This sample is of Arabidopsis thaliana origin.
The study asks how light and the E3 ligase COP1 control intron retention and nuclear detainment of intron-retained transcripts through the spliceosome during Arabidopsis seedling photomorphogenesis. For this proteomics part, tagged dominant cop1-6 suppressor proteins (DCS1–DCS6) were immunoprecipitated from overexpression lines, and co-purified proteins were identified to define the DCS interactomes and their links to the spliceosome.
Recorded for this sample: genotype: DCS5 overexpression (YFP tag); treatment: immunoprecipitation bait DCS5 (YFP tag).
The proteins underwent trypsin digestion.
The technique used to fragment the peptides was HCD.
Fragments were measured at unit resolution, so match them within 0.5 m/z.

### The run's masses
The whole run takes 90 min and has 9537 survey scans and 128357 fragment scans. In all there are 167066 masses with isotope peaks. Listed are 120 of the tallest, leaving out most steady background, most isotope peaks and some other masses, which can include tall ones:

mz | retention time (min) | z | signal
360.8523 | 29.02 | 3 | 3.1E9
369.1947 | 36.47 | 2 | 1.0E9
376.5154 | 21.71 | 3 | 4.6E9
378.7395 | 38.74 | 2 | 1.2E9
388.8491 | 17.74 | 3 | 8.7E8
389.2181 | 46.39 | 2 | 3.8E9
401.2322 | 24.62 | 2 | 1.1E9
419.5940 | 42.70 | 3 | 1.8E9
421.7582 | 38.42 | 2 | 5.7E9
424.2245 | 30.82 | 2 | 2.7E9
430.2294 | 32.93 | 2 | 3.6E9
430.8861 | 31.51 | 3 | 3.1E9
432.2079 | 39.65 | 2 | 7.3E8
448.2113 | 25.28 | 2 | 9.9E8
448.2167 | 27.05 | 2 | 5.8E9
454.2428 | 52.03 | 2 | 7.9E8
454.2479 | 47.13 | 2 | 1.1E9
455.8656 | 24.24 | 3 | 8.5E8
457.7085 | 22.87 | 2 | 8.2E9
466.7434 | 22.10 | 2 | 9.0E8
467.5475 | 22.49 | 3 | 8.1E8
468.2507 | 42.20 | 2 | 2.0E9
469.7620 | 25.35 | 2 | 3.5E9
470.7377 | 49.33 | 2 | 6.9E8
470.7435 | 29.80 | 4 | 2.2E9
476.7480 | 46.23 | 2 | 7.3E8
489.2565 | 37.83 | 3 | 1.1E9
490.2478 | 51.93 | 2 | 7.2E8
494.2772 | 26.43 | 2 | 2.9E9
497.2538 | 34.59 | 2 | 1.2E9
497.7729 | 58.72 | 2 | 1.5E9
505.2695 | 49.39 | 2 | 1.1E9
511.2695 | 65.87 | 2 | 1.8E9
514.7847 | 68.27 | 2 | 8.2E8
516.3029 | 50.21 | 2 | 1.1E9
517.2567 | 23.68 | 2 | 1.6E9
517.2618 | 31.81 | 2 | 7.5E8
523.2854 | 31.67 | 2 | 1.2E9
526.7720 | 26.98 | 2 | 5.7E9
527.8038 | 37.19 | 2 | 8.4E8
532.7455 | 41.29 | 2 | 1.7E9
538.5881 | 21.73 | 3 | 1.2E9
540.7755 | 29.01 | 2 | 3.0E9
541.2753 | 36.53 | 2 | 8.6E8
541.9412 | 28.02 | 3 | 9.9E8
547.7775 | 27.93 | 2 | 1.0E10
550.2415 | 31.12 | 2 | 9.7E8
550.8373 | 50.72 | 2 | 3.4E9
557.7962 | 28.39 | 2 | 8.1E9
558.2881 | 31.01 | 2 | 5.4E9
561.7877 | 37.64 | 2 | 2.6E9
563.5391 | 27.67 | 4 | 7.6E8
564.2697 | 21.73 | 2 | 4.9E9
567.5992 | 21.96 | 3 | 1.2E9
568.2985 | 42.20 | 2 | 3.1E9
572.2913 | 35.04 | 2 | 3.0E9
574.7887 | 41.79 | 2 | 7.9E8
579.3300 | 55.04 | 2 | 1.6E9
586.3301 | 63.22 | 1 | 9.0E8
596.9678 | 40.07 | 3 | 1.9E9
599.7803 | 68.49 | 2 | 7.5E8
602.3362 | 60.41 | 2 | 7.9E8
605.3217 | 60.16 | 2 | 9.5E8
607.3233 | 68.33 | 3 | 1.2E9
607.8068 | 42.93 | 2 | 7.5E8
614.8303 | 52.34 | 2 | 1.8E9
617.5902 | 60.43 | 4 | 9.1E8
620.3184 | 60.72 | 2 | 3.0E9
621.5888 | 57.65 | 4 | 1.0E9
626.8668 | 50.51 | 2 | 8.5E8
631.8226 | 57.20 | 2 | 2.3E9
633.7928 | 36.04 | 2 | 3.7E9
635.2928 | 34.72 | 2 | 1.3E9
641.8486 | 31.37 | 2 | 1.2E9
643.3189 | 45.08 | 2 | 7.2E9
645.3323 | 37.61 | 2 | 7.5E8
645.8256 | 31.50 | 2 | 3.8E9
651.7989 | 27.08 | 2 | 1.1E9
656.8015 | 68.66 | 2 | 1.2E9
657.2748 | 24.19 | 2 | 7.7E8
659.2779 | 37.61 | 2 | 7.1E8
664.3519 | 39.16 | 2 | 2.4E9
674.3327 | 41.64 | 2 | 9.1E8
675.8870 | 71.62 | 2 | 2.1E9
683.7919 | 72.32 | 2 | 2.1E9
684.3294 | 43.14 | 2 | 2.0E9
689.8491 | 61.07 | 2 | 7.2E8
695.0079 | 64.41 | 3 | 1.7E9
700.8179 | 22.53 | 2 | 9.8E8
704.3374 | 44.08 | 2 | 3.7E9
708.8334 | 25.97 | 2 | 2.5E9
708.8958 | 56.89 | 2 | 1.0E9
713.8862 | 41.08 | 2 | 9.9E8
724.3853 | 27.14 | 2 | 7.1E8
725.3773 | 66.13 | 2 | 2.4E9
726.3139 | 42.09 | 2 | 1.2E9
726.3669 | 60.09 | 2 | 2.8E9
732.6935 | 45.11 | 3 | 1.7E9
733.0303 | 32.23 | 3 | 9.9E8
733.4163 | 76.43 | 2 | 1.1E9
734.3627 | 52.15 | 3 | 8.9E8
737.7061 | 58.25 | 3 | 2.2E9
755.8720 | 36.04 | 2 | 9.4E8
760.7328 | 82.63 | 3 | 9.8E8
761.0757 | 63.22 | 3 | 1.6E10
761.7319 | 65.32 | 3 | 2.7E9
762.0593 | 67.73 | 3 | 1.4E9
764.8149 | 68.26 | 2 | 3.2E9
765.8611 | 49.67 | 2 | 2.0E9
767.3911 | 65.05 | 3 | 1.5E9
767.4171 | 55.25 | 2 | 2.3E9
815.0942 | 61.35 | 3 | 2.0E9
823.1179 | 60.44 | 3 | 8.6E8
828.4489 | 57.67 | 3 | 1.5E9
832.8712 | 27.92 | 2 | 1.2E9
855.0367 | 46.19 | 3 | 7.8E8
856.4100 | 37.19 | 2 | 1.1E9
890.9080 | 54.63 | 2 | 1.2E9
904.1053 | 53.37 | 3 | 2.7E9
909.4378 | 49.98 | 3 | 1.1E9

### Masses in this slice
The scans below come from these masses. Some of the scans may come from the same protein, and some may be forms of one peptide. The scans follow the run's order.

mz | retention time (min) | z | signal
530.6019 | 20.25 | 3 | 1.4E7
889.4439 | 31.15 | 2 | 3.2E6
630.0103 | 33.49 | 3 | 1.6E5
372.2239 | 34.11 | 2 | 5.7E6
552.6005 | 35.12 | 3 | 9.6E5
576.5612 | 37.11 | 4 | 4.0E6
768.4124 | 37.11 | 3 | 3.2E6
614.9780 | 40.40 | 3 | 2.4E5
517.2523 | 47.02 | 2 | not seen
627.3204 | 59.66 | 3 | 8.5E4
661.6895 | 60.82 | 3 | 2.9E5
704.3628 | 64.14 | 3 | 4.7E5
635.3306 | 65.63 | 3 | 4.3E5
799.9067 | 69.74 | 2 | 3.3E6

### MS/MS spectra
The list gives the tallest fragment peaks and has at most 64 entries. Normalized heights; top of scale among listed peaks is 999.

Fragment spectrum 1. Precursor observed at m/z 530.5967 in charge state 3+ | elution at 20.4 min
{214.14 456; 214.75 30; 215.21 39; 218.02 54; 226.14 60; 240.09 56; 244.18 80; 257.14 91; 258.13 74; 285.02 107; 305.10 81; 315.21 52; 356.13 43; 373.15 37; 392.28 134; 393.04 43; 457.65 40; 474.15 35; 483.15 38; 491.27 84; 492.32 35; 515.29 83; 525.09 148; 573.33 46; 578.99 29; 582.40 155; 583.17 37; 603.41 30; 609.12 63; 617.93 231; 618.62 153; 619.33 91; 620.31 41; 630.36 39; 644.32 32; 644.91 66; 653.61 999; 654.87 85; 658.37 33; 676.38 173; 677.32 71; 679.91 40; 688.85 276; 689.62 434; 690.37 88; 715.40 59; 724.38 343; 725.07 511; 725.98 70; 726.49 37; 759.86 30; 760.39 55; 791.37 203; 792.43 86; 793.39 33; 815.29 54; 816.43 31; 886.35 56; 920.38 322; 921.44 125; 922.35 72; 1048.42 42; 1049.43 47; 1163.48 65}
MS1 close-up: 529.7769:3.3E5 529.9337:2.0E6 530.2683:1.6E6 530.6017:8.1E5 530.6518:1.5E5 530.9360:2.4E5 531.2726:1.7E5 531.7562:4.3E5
Proposed peptides:
1. AAAAAADKEDGGAVSSAK (0.99)
Protein: Translocase of chloroplast 159, chloroplastic (TOC159, O81283)
Annotation: 214.14 is b3, 257.14 is a4, 285.02 is b4, 305.10 is y3, 356.13 is b5, 392.28 is y4, 457.65 is b10++, 491.27 is y5, 492.32 is y5 isotope, 582.40 is y12++, 617.93 is y13++, 619.33 is y7, 620.31 is y7 isotope, 644.32 is y14-H2O++, 653.61 is y14++, 658.37 is y8-H2O, 676.38 is y8, 677.32 is y8 isotope, 688.85 is y15++, 724.38 is y16++, 759.86 is y17++, 791.37 is y9, 792.43 is y9 isotope, 920.38 is y10, 921.44 is y10 isotope, 1048.42 is y11, 1163.48 is y12

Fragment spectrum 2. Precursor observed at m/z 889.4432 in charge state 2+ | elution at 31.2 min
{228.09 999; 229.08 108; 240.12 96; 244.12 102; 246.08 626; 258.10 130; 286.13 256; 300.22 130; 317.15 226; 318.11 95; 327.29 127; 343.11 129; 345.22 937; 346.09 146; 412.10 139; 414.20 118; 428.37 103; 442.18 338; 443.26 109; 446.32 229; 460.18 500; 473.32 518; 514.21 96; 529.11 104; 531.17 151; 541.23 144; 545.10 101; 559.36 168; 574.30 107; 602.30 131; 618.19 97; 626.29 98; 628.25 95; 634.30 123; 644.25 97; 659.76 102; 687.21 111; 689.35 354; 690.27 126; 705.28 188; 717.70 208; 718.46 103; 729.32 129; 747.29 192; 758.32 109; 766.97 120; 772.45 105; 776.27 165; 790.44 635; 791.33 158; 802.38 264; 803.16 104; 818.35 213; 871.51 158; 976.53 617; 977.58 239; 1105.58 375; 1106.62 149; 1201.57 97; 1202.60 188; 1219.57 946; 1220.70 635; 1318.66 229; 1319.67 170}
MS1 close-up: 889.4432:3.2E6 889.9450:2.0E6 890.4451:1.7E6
Proposed peptides:
1. SSAVDVNESVTSEKPTK (0.99)
Protein: 2-C-methyl-D-erythritol 2,4-cyclodiphosphate synthase, chloroplastic (ISPF, Q9CAK8)
Annotation: 228.09 is b3-H2O, 246.08 is b3, 317.15 is a4, 327.29 is y3-H2O or b4-H2O, 345.22 is y3 or b4, 442.18 is b5-H2O, 443.26 is b5-H2O isotope, 460.18 is b5, 473.32 is y4, 541.23 is b6-H2O, 559.36 is b6, 602.30 is y5, 689.35 is y6, 690.27 is y6 isotope, 766.97 is y14++, 772.45 is y7-H2O, 790.44 is y7, 791.33 is y7 isotope, 802.38 is b8, 976.53 is y9, 977.58 is y9 isotope, 1105.58 is y10, 1106.62 is y10 isotope, 1201.57 is y11-H2O, 1202.60 is y11-NH3, 1219.57 is y11, 1220.70 is y11 isotope, 1318.66 is y12, 1319.67 is y12 isotope

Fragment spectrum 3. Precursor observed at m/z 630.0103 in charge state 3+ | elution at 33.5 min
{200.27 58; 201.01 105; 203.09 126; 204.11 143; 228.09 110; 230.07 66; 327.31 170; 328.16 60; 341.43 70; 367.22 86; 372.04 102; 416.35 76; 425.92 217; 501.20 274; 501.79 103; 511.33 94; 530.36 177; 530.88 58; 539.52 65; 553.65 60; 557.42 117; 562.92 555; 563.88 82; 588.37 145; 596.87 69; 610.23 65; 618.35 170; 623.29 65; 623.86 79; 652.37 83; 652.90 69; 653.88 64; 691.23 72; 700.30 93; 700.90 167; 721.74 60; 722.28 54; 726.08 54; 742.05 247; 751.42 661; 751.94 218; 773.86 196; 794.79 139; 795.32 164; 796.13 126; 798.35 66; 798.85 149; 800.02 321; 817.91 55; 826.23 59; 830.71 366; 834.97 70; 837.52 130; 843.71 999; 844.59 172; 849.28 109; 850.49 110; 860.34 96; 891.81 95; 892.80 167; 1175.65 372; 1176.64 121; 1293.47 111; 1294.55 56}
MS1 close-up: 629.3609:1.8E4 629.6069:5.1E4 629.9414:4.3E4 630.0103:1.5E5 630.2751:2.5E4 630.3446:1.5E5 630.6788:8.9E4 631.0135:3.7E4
Proposed peptides:
1. TTPSPTKPTKPETFISR (0.99)
Protein: Acetolactate synthase, chloroplastic (ALS, P17597)
Annotation: 203.09 is b2, 511.33 is b10-H2O++, 530.36 is y14+++, 530.88 is y9-H2O++, 562.92 is y15+++, 588.37 is y10++, 623.29 is y5, 652.37 is y11++, 751.42 is y13++, 795.32 is y14++, 843.71 is y15++, 849.28 is y7, 1175.65 is y10, 1176.64 is y10 isotope

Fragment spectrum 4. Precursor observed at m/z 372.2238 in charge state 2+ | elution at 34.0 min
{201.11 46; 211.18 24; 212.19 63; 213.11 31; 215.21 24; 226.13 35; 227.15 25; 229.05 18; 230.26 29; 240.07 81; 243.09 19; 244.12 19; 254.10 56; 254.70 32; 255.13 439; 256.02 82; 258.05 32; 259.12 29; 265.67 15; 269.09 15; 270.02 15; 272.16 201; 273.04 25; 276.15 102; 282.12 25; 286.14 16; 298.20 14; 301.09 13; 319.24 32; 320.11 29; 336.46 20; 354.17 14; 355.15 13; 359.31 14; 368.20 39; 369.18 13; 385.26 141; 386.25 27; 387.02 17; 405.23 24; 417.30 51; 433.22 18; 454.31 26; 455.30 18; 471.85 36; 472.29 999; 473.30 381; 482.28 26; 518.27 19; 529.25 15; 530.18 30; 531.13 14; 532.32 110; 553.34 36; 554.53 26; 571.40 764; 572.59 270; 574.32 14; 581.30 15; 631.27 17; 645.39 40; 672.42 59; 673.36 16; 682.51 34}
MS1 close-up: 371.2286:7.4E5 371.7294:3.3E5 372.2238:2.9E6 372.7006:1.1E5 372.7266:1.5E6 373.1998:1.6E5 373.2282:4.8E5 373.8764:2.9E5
Proposed peptides:
1. VDGLLAR (0.15)
2. GTLLSPR (0.10)
Annotation (top candidate): 215.21 is b2, 254.10 is b3-H2O, 272.16 is b3, 385.26 is b4, 386.25 is b4 isotope, 472.29 is y4, 473.30 is y4 isotope

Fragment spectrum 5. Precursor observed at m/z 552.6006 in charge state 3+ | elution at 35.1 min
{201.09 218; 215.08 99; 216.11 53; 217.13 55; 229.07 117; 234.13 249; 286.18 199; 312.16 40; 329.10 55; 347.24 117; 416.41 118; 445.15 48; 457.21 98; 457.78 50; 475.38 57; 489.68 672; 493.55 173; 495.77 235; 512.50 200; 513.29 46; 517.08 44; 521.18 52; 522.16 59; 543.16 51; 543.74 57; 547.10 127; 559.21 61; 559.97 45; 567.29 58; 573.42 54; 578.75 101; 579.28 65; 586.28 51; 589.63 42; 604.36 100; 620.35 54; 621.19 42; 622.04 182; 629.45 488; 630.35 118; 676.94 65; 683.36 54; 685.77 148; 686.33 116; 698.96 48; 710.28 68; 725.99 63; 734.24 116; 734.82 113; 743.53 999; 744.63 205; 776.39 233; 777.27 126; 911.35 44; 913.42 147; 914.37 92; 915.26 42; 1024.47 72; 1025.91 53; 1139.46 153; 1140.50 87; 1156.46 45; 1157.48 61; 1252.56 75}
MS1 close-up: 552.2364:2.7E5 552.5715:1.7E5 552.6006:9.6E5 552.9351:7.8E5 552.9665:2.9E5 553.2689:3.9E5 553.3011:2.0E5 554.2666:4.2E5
Proposed peptides:
1. AVDLTDQHGDEGALSK (0.99)
Protein: Phosphoinositide phosphatase SAC8 (SAC8, Q96328)
Annotation: 217.13 is y2-NH3, 234.13 is y2, 286.18 is b3, 347.24 is y3, 457.21 is y9++ or y5-H2O, 475.38 is y5, 512.50 is y10-H2O++, 521.18 is y10++, 578.75 is y11++, 586.28 is y6-H2O, 604.36 is y6, 629.45 is y12++, 676.94 is y13-H2O++, 685.77 is y13++, 734.82 is y14-NH3++ or y14-H2O++, 743.53 is y14++, 776.39 is y8, 777.27 is y8 isotope, 913.42 is y9, 914.37 is y9 isotope, 1139.46 is y11-NH3, 1140.50 is y11-NH3 isotope, 1156.46 is y11

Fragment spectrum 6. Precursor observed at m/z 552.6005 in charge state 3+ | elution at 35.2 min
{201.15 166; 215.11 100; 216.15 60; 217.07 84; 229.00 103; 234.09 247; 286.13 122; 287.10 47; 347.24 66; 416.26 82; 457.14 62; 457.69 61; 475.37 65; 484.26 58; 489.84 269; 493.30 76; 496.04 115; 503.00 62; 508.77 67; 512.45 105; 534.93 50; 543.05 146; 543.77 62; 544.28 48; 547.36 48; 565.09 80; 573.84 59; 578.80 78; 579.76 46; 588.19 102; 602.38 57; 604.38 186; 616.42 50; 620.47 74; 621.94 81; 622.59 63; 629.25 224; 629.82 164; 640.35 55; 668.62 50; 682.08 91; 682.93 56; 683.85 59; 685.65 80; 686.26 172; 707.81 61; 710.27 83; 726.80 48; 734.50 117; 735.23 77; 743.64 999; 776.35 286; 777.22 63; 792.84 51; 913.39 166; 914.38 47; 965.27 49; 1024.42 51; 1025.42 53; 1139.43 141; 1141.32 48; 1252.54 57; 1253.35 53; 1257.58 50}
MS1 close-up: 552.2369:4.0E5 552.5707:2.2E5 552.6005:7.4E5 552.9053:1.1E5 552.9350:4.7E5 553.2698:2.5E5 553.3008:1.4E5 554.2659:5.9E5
The same precursor as scan 5 and at about the same time. Recurring here: that scan's y5, y6, y8, y9, y11++, y12++, y13++ and y14++.
Proposed peptides:
1. AVDLTDQHGDEGALSK (0.99)
Protein: Phosphoinositide phosphatase SAC8 (SAC8, Q96328)
Annotation: 217.07 is y2-NH3, 234.09 is y2, 286.13 is b3, 347.24 is y3, 475.37 is y5, 496.04 is y14+++, 512.45 is y10-H2O++, 578.80 is y11++, 604.38 is y6, 629.25 is y12++, 686.26 is y13++, 734.50 is y14-H2O++, 743.64 is y14++, 776.35 is y8, 777.22 is y8 isotope, 792.84 is y15++, 913.39 is y9, 914.38 is y9 isotope, 1139.43 is y11-NH3, 1257.58 is y12

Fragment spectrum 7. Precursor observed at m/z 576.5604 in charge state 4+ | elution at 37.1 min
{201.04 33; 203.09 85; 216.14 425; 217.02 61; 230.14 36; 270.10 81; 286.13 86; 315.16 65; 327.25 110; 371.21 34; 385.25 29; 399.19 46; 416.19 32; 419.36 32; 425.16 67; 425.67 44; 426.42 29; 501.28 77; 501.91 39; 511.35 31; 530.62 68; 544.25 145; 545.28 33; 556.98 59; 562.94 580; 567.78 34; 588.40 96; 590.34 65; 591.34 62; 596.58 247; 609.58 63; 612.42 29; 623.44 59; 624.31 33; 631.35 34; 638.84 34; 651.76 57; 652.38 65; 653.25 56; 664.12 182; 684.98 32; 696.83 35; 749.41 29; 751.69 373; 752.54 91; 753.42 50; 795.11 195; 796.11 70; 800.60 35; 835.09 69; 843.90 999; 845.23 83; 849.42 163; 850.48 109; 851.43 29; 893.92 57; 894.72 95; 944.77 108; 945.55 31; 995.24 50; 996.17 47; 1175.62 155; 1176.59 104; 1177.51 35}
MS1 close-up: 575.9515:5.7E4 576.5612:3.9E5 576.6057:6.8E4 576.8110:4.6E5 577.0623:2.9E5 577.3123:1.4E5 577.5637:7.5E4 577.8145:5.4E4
Relative to scan 3, the neutral mass is about 415.20 Da heavier. Shared peaks include scan 3's y7, y10, y10++, y11++, y13++, y14++, y15++ and y15+++.
Proposed peptides:
1. TNVTTTPSPTKPTKPETFISR (0.99)
Protein: Acetolactate synthase, chloroplastic (ALS, P17597)
Annotation: 216.14 is b2, 315.16 is b3, 399.19 is b4-NH3, 416.19 is b4, 562.94 is y15+++, 588.40 is y10++, 596.58 is y16+++, 623.44 is y5, 652.38 is y11++, 664.12 is b13++, 751.69 is y13++, 795.11 is y14++, 843.90 is y15++, 849.42 is y7, 850.48 is y7 isotope, 893.92 is y16++, 944.77 is y17++, 995.24 is y18++, 1175.62 is y10, 1176.59 is y10 isotope

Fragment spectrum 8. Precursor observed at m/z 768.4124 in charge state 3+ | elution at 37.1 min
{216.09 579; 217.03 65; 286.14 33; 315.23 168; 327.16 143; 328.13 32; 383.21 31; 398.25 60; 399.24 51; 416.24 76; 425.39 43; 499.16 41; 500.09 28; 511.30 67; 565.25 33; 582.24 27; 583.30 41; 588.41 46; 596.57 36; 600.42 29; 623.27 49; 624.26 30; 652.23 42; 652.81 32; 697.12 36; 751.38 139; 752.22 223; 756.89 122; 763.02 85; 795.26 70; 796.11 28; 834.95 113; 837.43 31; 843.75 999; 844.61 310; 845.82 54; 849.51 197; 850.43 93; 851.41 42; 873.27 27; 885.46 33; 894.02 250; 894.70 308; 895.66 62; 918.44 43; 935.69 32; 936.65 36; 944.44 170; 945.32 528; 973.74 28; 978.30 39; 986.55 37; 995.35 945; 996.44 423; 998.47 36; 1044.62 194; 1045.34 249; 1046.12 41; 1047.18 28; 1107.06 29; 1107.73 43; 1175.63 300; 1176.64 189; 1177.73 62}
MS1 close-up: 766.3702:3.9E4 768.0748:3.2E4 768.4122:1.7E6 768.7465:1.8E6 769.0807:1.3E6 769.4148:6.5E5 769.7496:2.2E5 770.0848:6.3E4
Same neutral mass as scan 7, in a different charge state and at about the same time. The peaks in common include scan 7's y7, y10, y10++, y13++, y15++, y16++, y17++ and y18++.
Proposed peptides:
1. TNVTTTPSPTKPTKPETFISR (0.99)
Protein: Acetolactate synthase, chloroplastic (ALS, P17597)
Annotation: 216.09 is b2, 315.23 is b3, 398.25 is b4-H2O, 416.24 is b4, 588.41 is y10++, 623.27 is y5, 751.38 is y13++, 834.95 is y15-NH3++ or y15-H2O++, 843.75 is y15++, 849.51 is y7, 850.43 is y7 isotope, 894.02 is y16++, 944.44 is y17++, 995.35 is y18++, 1044.62 is y19++, 1175.63 is y10, 1176.64 is y10 isotope

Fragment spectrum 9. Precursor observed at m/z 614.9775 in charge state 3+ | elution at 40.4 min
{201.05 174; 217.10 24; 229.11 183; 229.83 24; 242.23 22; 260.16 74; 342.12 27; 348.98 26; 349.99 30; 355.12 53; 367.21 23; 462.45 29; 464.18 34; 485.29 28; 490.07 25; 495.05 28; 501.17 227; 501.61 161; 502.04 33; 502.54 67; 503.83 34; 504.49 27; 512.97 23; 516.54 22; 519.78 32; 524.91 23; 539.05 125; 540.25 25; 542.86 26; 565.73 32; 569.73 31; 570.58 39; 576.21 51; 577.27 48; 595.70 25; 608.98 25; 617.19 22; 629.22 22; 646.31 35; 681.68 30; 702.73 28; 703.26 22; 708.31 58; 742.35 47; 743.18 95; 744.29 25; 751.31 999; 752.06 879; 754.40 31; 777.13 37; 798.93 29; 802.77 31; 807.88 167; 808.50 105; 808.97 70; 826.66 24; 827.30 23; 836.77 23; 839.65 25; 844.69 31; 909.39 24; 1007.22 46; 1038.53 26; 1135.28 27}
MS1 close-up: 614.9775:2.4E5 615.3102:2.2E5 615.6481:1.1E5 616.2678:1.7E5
Proposed peptides:
1. DLIPLRKPSDEDDSSR (0.99)
Protein: Probable pre-mRNA-splicing factor ATP-dependent RNA helicase DEAH5 (At3g26560, Q38953)
Annotation: 201.05 is a2, 229.11 is b2, 342.12 is b3, 464.18 is y4, 501.17 is y13+++, 539.05 is y14+++, 646.31 is y11++, 743.18 is y13-NH3++, 751.31 is y13++, 807.88 is y14++, 1007.22 is y9

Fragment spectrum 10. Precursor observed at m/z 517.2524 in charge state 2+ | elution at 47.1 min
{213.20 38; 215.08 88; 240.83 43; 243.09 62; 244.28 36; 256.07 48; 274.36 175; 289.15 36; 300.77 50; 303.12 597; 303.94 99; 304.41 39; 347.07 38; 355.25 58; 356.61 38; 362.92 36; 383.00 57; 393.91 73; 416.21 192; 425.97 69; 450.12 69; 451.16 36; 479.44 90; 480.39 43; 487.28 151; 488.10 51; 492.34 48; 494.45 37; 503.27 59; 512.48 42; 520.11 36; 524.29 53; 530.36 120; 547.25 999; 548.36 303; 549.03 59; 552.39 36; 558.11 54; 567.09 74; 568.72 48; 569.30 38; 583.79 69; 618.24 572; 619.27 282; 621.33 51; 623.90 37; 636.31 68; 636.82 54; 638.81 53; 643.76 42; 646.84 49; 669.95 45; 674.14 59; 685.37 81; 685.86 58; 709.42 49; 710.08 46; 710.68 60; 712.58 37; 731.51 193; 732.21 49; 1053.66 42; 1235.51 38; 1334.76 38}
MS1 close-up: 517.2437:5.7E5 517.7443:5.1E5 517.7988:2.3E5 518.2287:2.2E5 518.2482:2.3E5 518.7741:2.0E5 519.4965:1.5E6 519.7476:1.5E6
Proposed peptides:
1. (+42.01)-MEIAPSTSR (0.99)
Protein: Phosphoinositide phosphatase SAC8 (SAC8, Q96328)
Annotation: 274.36 is y5++, 303.12 is b2, 416.21 is b3, 450.12 is y4, 487.28 is b4, 488.10 is b4 isotope, 530.36 is y5-NH3, 547.25 is y5, 548.36 is y5 isotope, 618.24 is y6, 619.27 is y6 isotope, 731.51 is y7

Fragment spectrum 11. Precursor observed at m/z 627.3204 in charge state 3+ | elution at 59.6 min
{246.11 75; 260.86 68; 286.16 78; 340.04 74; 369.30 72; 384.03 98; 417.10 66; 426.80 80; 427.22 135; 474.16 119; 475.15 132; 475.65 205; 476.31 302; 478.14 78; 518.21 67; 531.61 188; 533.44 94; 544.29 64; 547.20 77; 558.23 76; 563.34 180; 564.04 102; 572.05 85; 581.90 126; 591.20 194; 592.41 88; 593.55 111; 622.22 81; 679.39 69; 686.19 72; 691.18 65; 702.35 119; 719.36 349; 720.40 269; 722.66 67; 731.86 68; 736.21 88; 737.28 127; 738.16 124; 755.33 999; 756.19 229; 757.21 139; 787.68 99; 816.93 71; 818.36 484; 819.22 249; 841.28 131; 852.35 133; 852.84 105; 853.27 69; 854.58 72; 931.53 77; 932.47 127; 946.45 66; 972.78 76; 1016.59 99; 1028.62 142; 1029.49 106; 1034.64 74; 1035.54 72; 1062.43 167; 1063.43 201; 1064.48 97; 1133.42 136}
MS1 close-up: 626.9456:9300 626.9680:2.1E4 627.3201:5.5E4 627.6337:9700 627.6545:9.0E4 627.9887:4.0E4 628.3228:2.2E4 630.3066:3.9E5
Proposed peptides:
1. ADISPTVAPPIPSEPM(+15.99)NK (0.85)
Protein: tRNA (guanine(37)-N1)-methyltransferase (AT9943_LOCUS13765, A0A7G2ERT9)
Annotation: 427.22 is b9++, 475.65 is b10++, 531.61 is b11++, 563.34 is y10++, 679.39 is b14-H2O++, 737.28 is b8-H2O or b15++, 755.33 is b8, 756.19 is b8 isotope, 818.36 is y7, 819.22 is y7 isotope, 852.35 is b9, 1062.43 is b11

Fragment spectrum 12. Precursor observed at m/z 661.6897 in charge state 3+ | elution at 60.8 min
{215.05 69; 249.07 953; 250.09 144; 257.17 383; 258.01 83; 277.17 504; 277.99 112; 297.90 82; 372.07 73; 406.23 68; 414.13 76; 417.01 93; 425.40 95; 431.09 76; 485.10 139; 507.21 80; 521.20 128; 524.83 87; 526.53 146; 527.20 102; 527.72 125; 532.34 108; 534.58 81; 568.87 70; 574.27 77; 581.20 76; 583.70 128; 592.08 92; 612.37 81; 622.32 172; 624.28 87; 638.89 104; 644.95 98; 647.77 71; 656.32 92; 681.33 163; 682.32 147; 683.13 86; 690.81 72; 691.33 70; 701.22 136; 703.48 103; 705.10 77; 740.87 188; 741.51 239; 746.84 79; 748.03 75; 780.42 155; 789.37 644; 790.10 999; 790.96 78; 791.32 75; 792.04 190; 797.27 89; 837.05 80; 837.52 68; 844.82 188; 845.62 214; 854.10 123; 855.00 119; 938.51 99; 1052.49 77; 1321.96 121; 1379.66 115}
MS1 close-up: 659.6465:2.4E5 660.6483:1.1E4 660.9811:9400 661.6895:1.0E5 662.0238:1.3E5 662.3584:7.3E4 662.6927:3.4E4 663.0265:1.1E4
Proposed peptides:
1. YLEPTSQLLTRPVLDTH (0.99)
Protein: Translocase of chloroplast 159, chloroplastic (TOC159, O81283)
Annotation: 249.07 is a2, 257.17 is y2, 277.17 is b2, 372.07 is y3, 406.23 is b3, 485.10 is y4, 526.53 is y9++, 681.33 is y6, 690.81 is y12++, 691.33 is b6, 740.87 is y13++ or b13-H2O++, 780.42 is y14-H2O++, 789.37 is y14++, 837.52 is y7, 854.10 is y15++, 938.51 is y8, 1379.66 is y12

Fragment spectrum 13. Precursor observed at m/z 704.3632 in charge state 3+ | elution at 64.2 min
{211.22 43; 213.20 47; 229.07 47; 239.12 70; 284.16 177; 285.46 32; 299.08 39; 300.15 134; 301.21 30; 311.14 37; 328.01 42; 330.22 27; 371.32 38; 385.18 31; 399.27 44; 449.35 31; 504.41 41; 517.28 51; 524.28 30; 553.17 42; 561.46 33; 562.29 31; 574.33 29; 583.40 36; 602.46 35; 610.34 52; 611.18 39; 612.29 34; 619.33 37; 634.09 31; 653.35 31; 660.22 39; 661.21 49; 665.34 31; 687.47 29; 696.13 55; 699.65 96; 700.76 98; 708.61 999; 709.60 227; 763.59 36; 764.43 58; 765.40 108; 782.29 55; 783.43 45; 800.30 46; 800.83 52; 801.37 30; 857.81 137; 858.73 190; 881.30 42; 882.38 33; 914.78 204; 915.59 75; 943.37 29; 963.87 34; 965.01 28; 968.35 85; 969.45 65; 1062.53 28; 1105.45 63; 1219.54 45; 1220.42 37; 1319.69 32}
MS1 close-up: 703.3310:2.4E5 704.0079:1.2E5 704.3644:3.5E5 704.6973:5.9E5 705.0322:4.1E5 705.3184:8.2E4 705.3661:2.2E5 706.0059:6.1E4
Proposed peptides:
1. ALVLDAIPVNHSVEEFSDR (0.99)
Protein: Protein SWEETIE (SWEETIE, F4HRS2)
Annotation: 284.16 is b3, 524.28 is y4, 553.17 is y9++, 583.40 is b6, 610.34 is y10++, 653.35 is y5, 665.34 is b13++, 699.65 is y12-H2O++ or y12-NH3++, 708.61 is y12++, 782.29 is y6, 800.30 is y14++, 857.81 is y15++, 881.30 is y7, 914.78 is y16++, 963.87 is y17++, 968.35 is y8, 969.45 is y8 isotope, 1105.45 is y9, 1219.54 is y10, 1220.42 is y10 isotope

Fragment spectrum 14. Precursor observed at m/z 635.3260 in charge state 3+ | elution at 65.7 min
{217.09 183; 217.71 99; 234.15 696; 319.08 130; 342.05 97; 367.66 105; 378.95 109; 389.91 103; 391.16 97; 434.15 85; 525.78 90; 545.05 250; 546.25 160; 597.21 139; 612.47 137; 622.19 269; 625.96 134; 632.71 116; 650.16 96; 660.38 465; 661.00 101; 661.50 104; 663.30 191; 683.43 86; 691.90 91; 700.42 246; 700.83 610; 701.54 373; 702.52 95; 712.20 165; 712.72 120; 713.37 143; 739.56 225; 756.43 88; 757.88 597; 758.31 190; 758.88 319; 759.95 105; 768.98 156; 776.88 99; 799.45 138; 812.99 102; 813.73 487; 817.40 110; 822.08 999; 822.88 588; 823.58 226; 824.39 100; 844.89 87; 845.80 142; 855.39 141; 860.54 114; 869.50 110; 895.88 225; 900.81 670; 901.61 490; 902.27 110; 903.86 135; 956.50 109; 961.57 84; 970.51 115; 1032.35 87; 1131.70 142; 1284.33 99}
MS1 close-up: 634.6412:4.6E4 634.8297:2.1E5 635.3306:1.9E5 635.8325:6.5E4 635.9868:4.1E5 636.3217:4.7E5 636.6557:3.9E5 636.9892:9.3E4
Proposed peptides:
1. NFQDGVRQDALDLISGR (0.99)
Protein: Phosphoinositide phosphatase SAC8 (SAC8, Q96328)
Annotation: 234.15 is a2, 319.08 is y3, 660.38 is y6, 700.83 is y13++, 756.43 is y7-NH3, 757.88 is y14++, 799.45 is b7-H2O, 817.40 is b7, 822.08 is y15++, 895.88 is y16++, 1131.70 is b10

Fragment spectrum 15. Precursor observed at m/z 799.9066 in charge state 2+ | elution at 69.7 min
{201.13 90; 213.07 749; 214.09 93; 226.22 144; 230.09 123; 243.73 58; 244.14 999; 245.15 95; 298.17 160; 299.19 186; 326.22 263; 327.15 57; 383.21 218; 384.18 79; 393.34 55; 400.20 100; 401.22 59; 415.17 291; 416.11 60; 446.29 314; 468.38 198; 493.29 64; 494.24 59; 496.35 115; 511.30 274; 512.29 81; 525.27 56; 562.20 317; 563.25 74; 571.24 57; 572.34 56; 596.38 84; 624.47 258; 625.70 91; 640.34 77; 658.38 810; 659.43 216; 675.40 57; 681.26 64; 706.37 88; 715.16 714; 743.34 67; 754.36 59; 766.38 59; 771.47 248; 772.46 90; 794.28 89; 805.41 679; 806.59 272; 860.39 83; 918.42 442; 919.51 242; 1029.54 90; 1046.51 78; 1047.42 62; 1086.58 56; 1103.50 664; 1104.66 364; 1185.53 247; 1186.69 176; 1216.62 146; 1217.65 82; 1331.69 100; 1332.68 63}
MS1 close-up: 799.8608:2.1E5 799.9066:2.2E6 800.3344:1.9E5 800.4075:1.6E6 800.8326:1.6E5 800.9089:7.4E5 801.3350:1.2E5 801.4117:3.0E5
Proposed peptides:
1. GLPDIGQIFPDSDPK (0.99)
Protein: 2-C-methyl-D-erythritol 2,4-cyclodiphosphate synthase, chloroplastic (ISPF, Q9CAK8)
Annotation: 226.22 is y2-H2O, 244.14 is y2, 383.21 is b4, 384.18 is b4 isotope, 446.29 is y4, 468.38 is a5, 496.35 is b5, 525.27 is a6, 640.34 is y6-H2O, 658.38 is y6, 659.43 is y6 isotope, 681.26 is b7, 715.16 is y13++, 766.38 is a8, 771.47 is y14++, 805.41 is y7, 806.59 is y7 isotope, 918.42 is y8, 919.51 is y8 isotope, 1029.54 is y9-NH3, 1046.51 is y9, 1047.42 is y9 isotope, 1086.58 is y10-NH3, 1103.50 is y10, 1104.66 is y10 isotope, 1216.62 is y11, 1217.65 is y11 isotope, 1331.69 is y12, 1332.68 is y12 isotope

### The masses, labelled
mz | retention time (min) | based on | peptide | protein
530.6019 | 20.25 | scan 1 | AAAAAADKEDGGAVSSAK | TOC159
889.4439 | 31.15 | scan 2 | SSAVDVNESVTSEKPTK | ISPF
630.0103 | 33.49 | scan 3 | TTPSPTKPTKPETFISR | ALS
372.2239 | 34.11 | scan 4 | VDGLLAR (only a guess) | -
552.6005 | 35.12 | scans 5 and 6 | AVDLTDQHGDEGALSK | SAC8
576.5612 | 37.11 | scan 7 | TNVTTTPSPTKPTKPETFISR | ALS
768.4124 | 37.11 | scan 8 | TNVTTTPSPTKPTKPETFISR | ALS
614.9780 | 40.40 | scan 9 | DLIPLRKPSDEDDSSR | At3g26560
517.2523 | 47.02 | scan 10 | (+42.01)-MEIAPSTSR | SAC8
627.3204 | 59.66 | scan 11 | ADISPTVAPPIPSEPM(+15.99)NK | tRNA (guanine(37)-N1)-methyltransferase (A0A7G2ERT9)
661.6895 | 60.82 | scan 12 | YLEPTSQLLTRPVLDTH | TOC159
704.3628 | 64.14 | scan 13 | ALVLDAIPVNHSVEEFSDR | SWEETIE
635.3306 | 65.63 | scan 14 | NFQDGVRQDALDLISGR | SAC8
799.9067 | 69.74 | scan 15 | GLPDIGQIFPDSDPK | ISPF

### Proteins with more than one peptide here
- Scans 1 and 12: 2 peptides of Translocase of chloroplast 159, chloroplastic (TOC159, O81283). These scans cover residues 32-49 and 1249-1265 of its 1503 residues.
- Scans 2 and 15: 2 peptides of 2-C-methyl-D-erythritol 2,4-cyclodiphosphate synthase, chloroplastic (ISPF, Q9CAK8). These scans cover residues 55-71 and 127-141 of its 231 residues.
- Scans 3, 7 and 8: 2 peptides of Acetolactate synthase, chloroplastic (ALS, P17597). These scans cover residues 70-90 of its 670 residues.
- Scans 5, 6, 10 and 14: 3 peptides of Phosphoinositide phosphatase SAC8 (SAC8, Q96328). These scans cover residues 1-9, 310-325 and 489-505 of its 588 residues.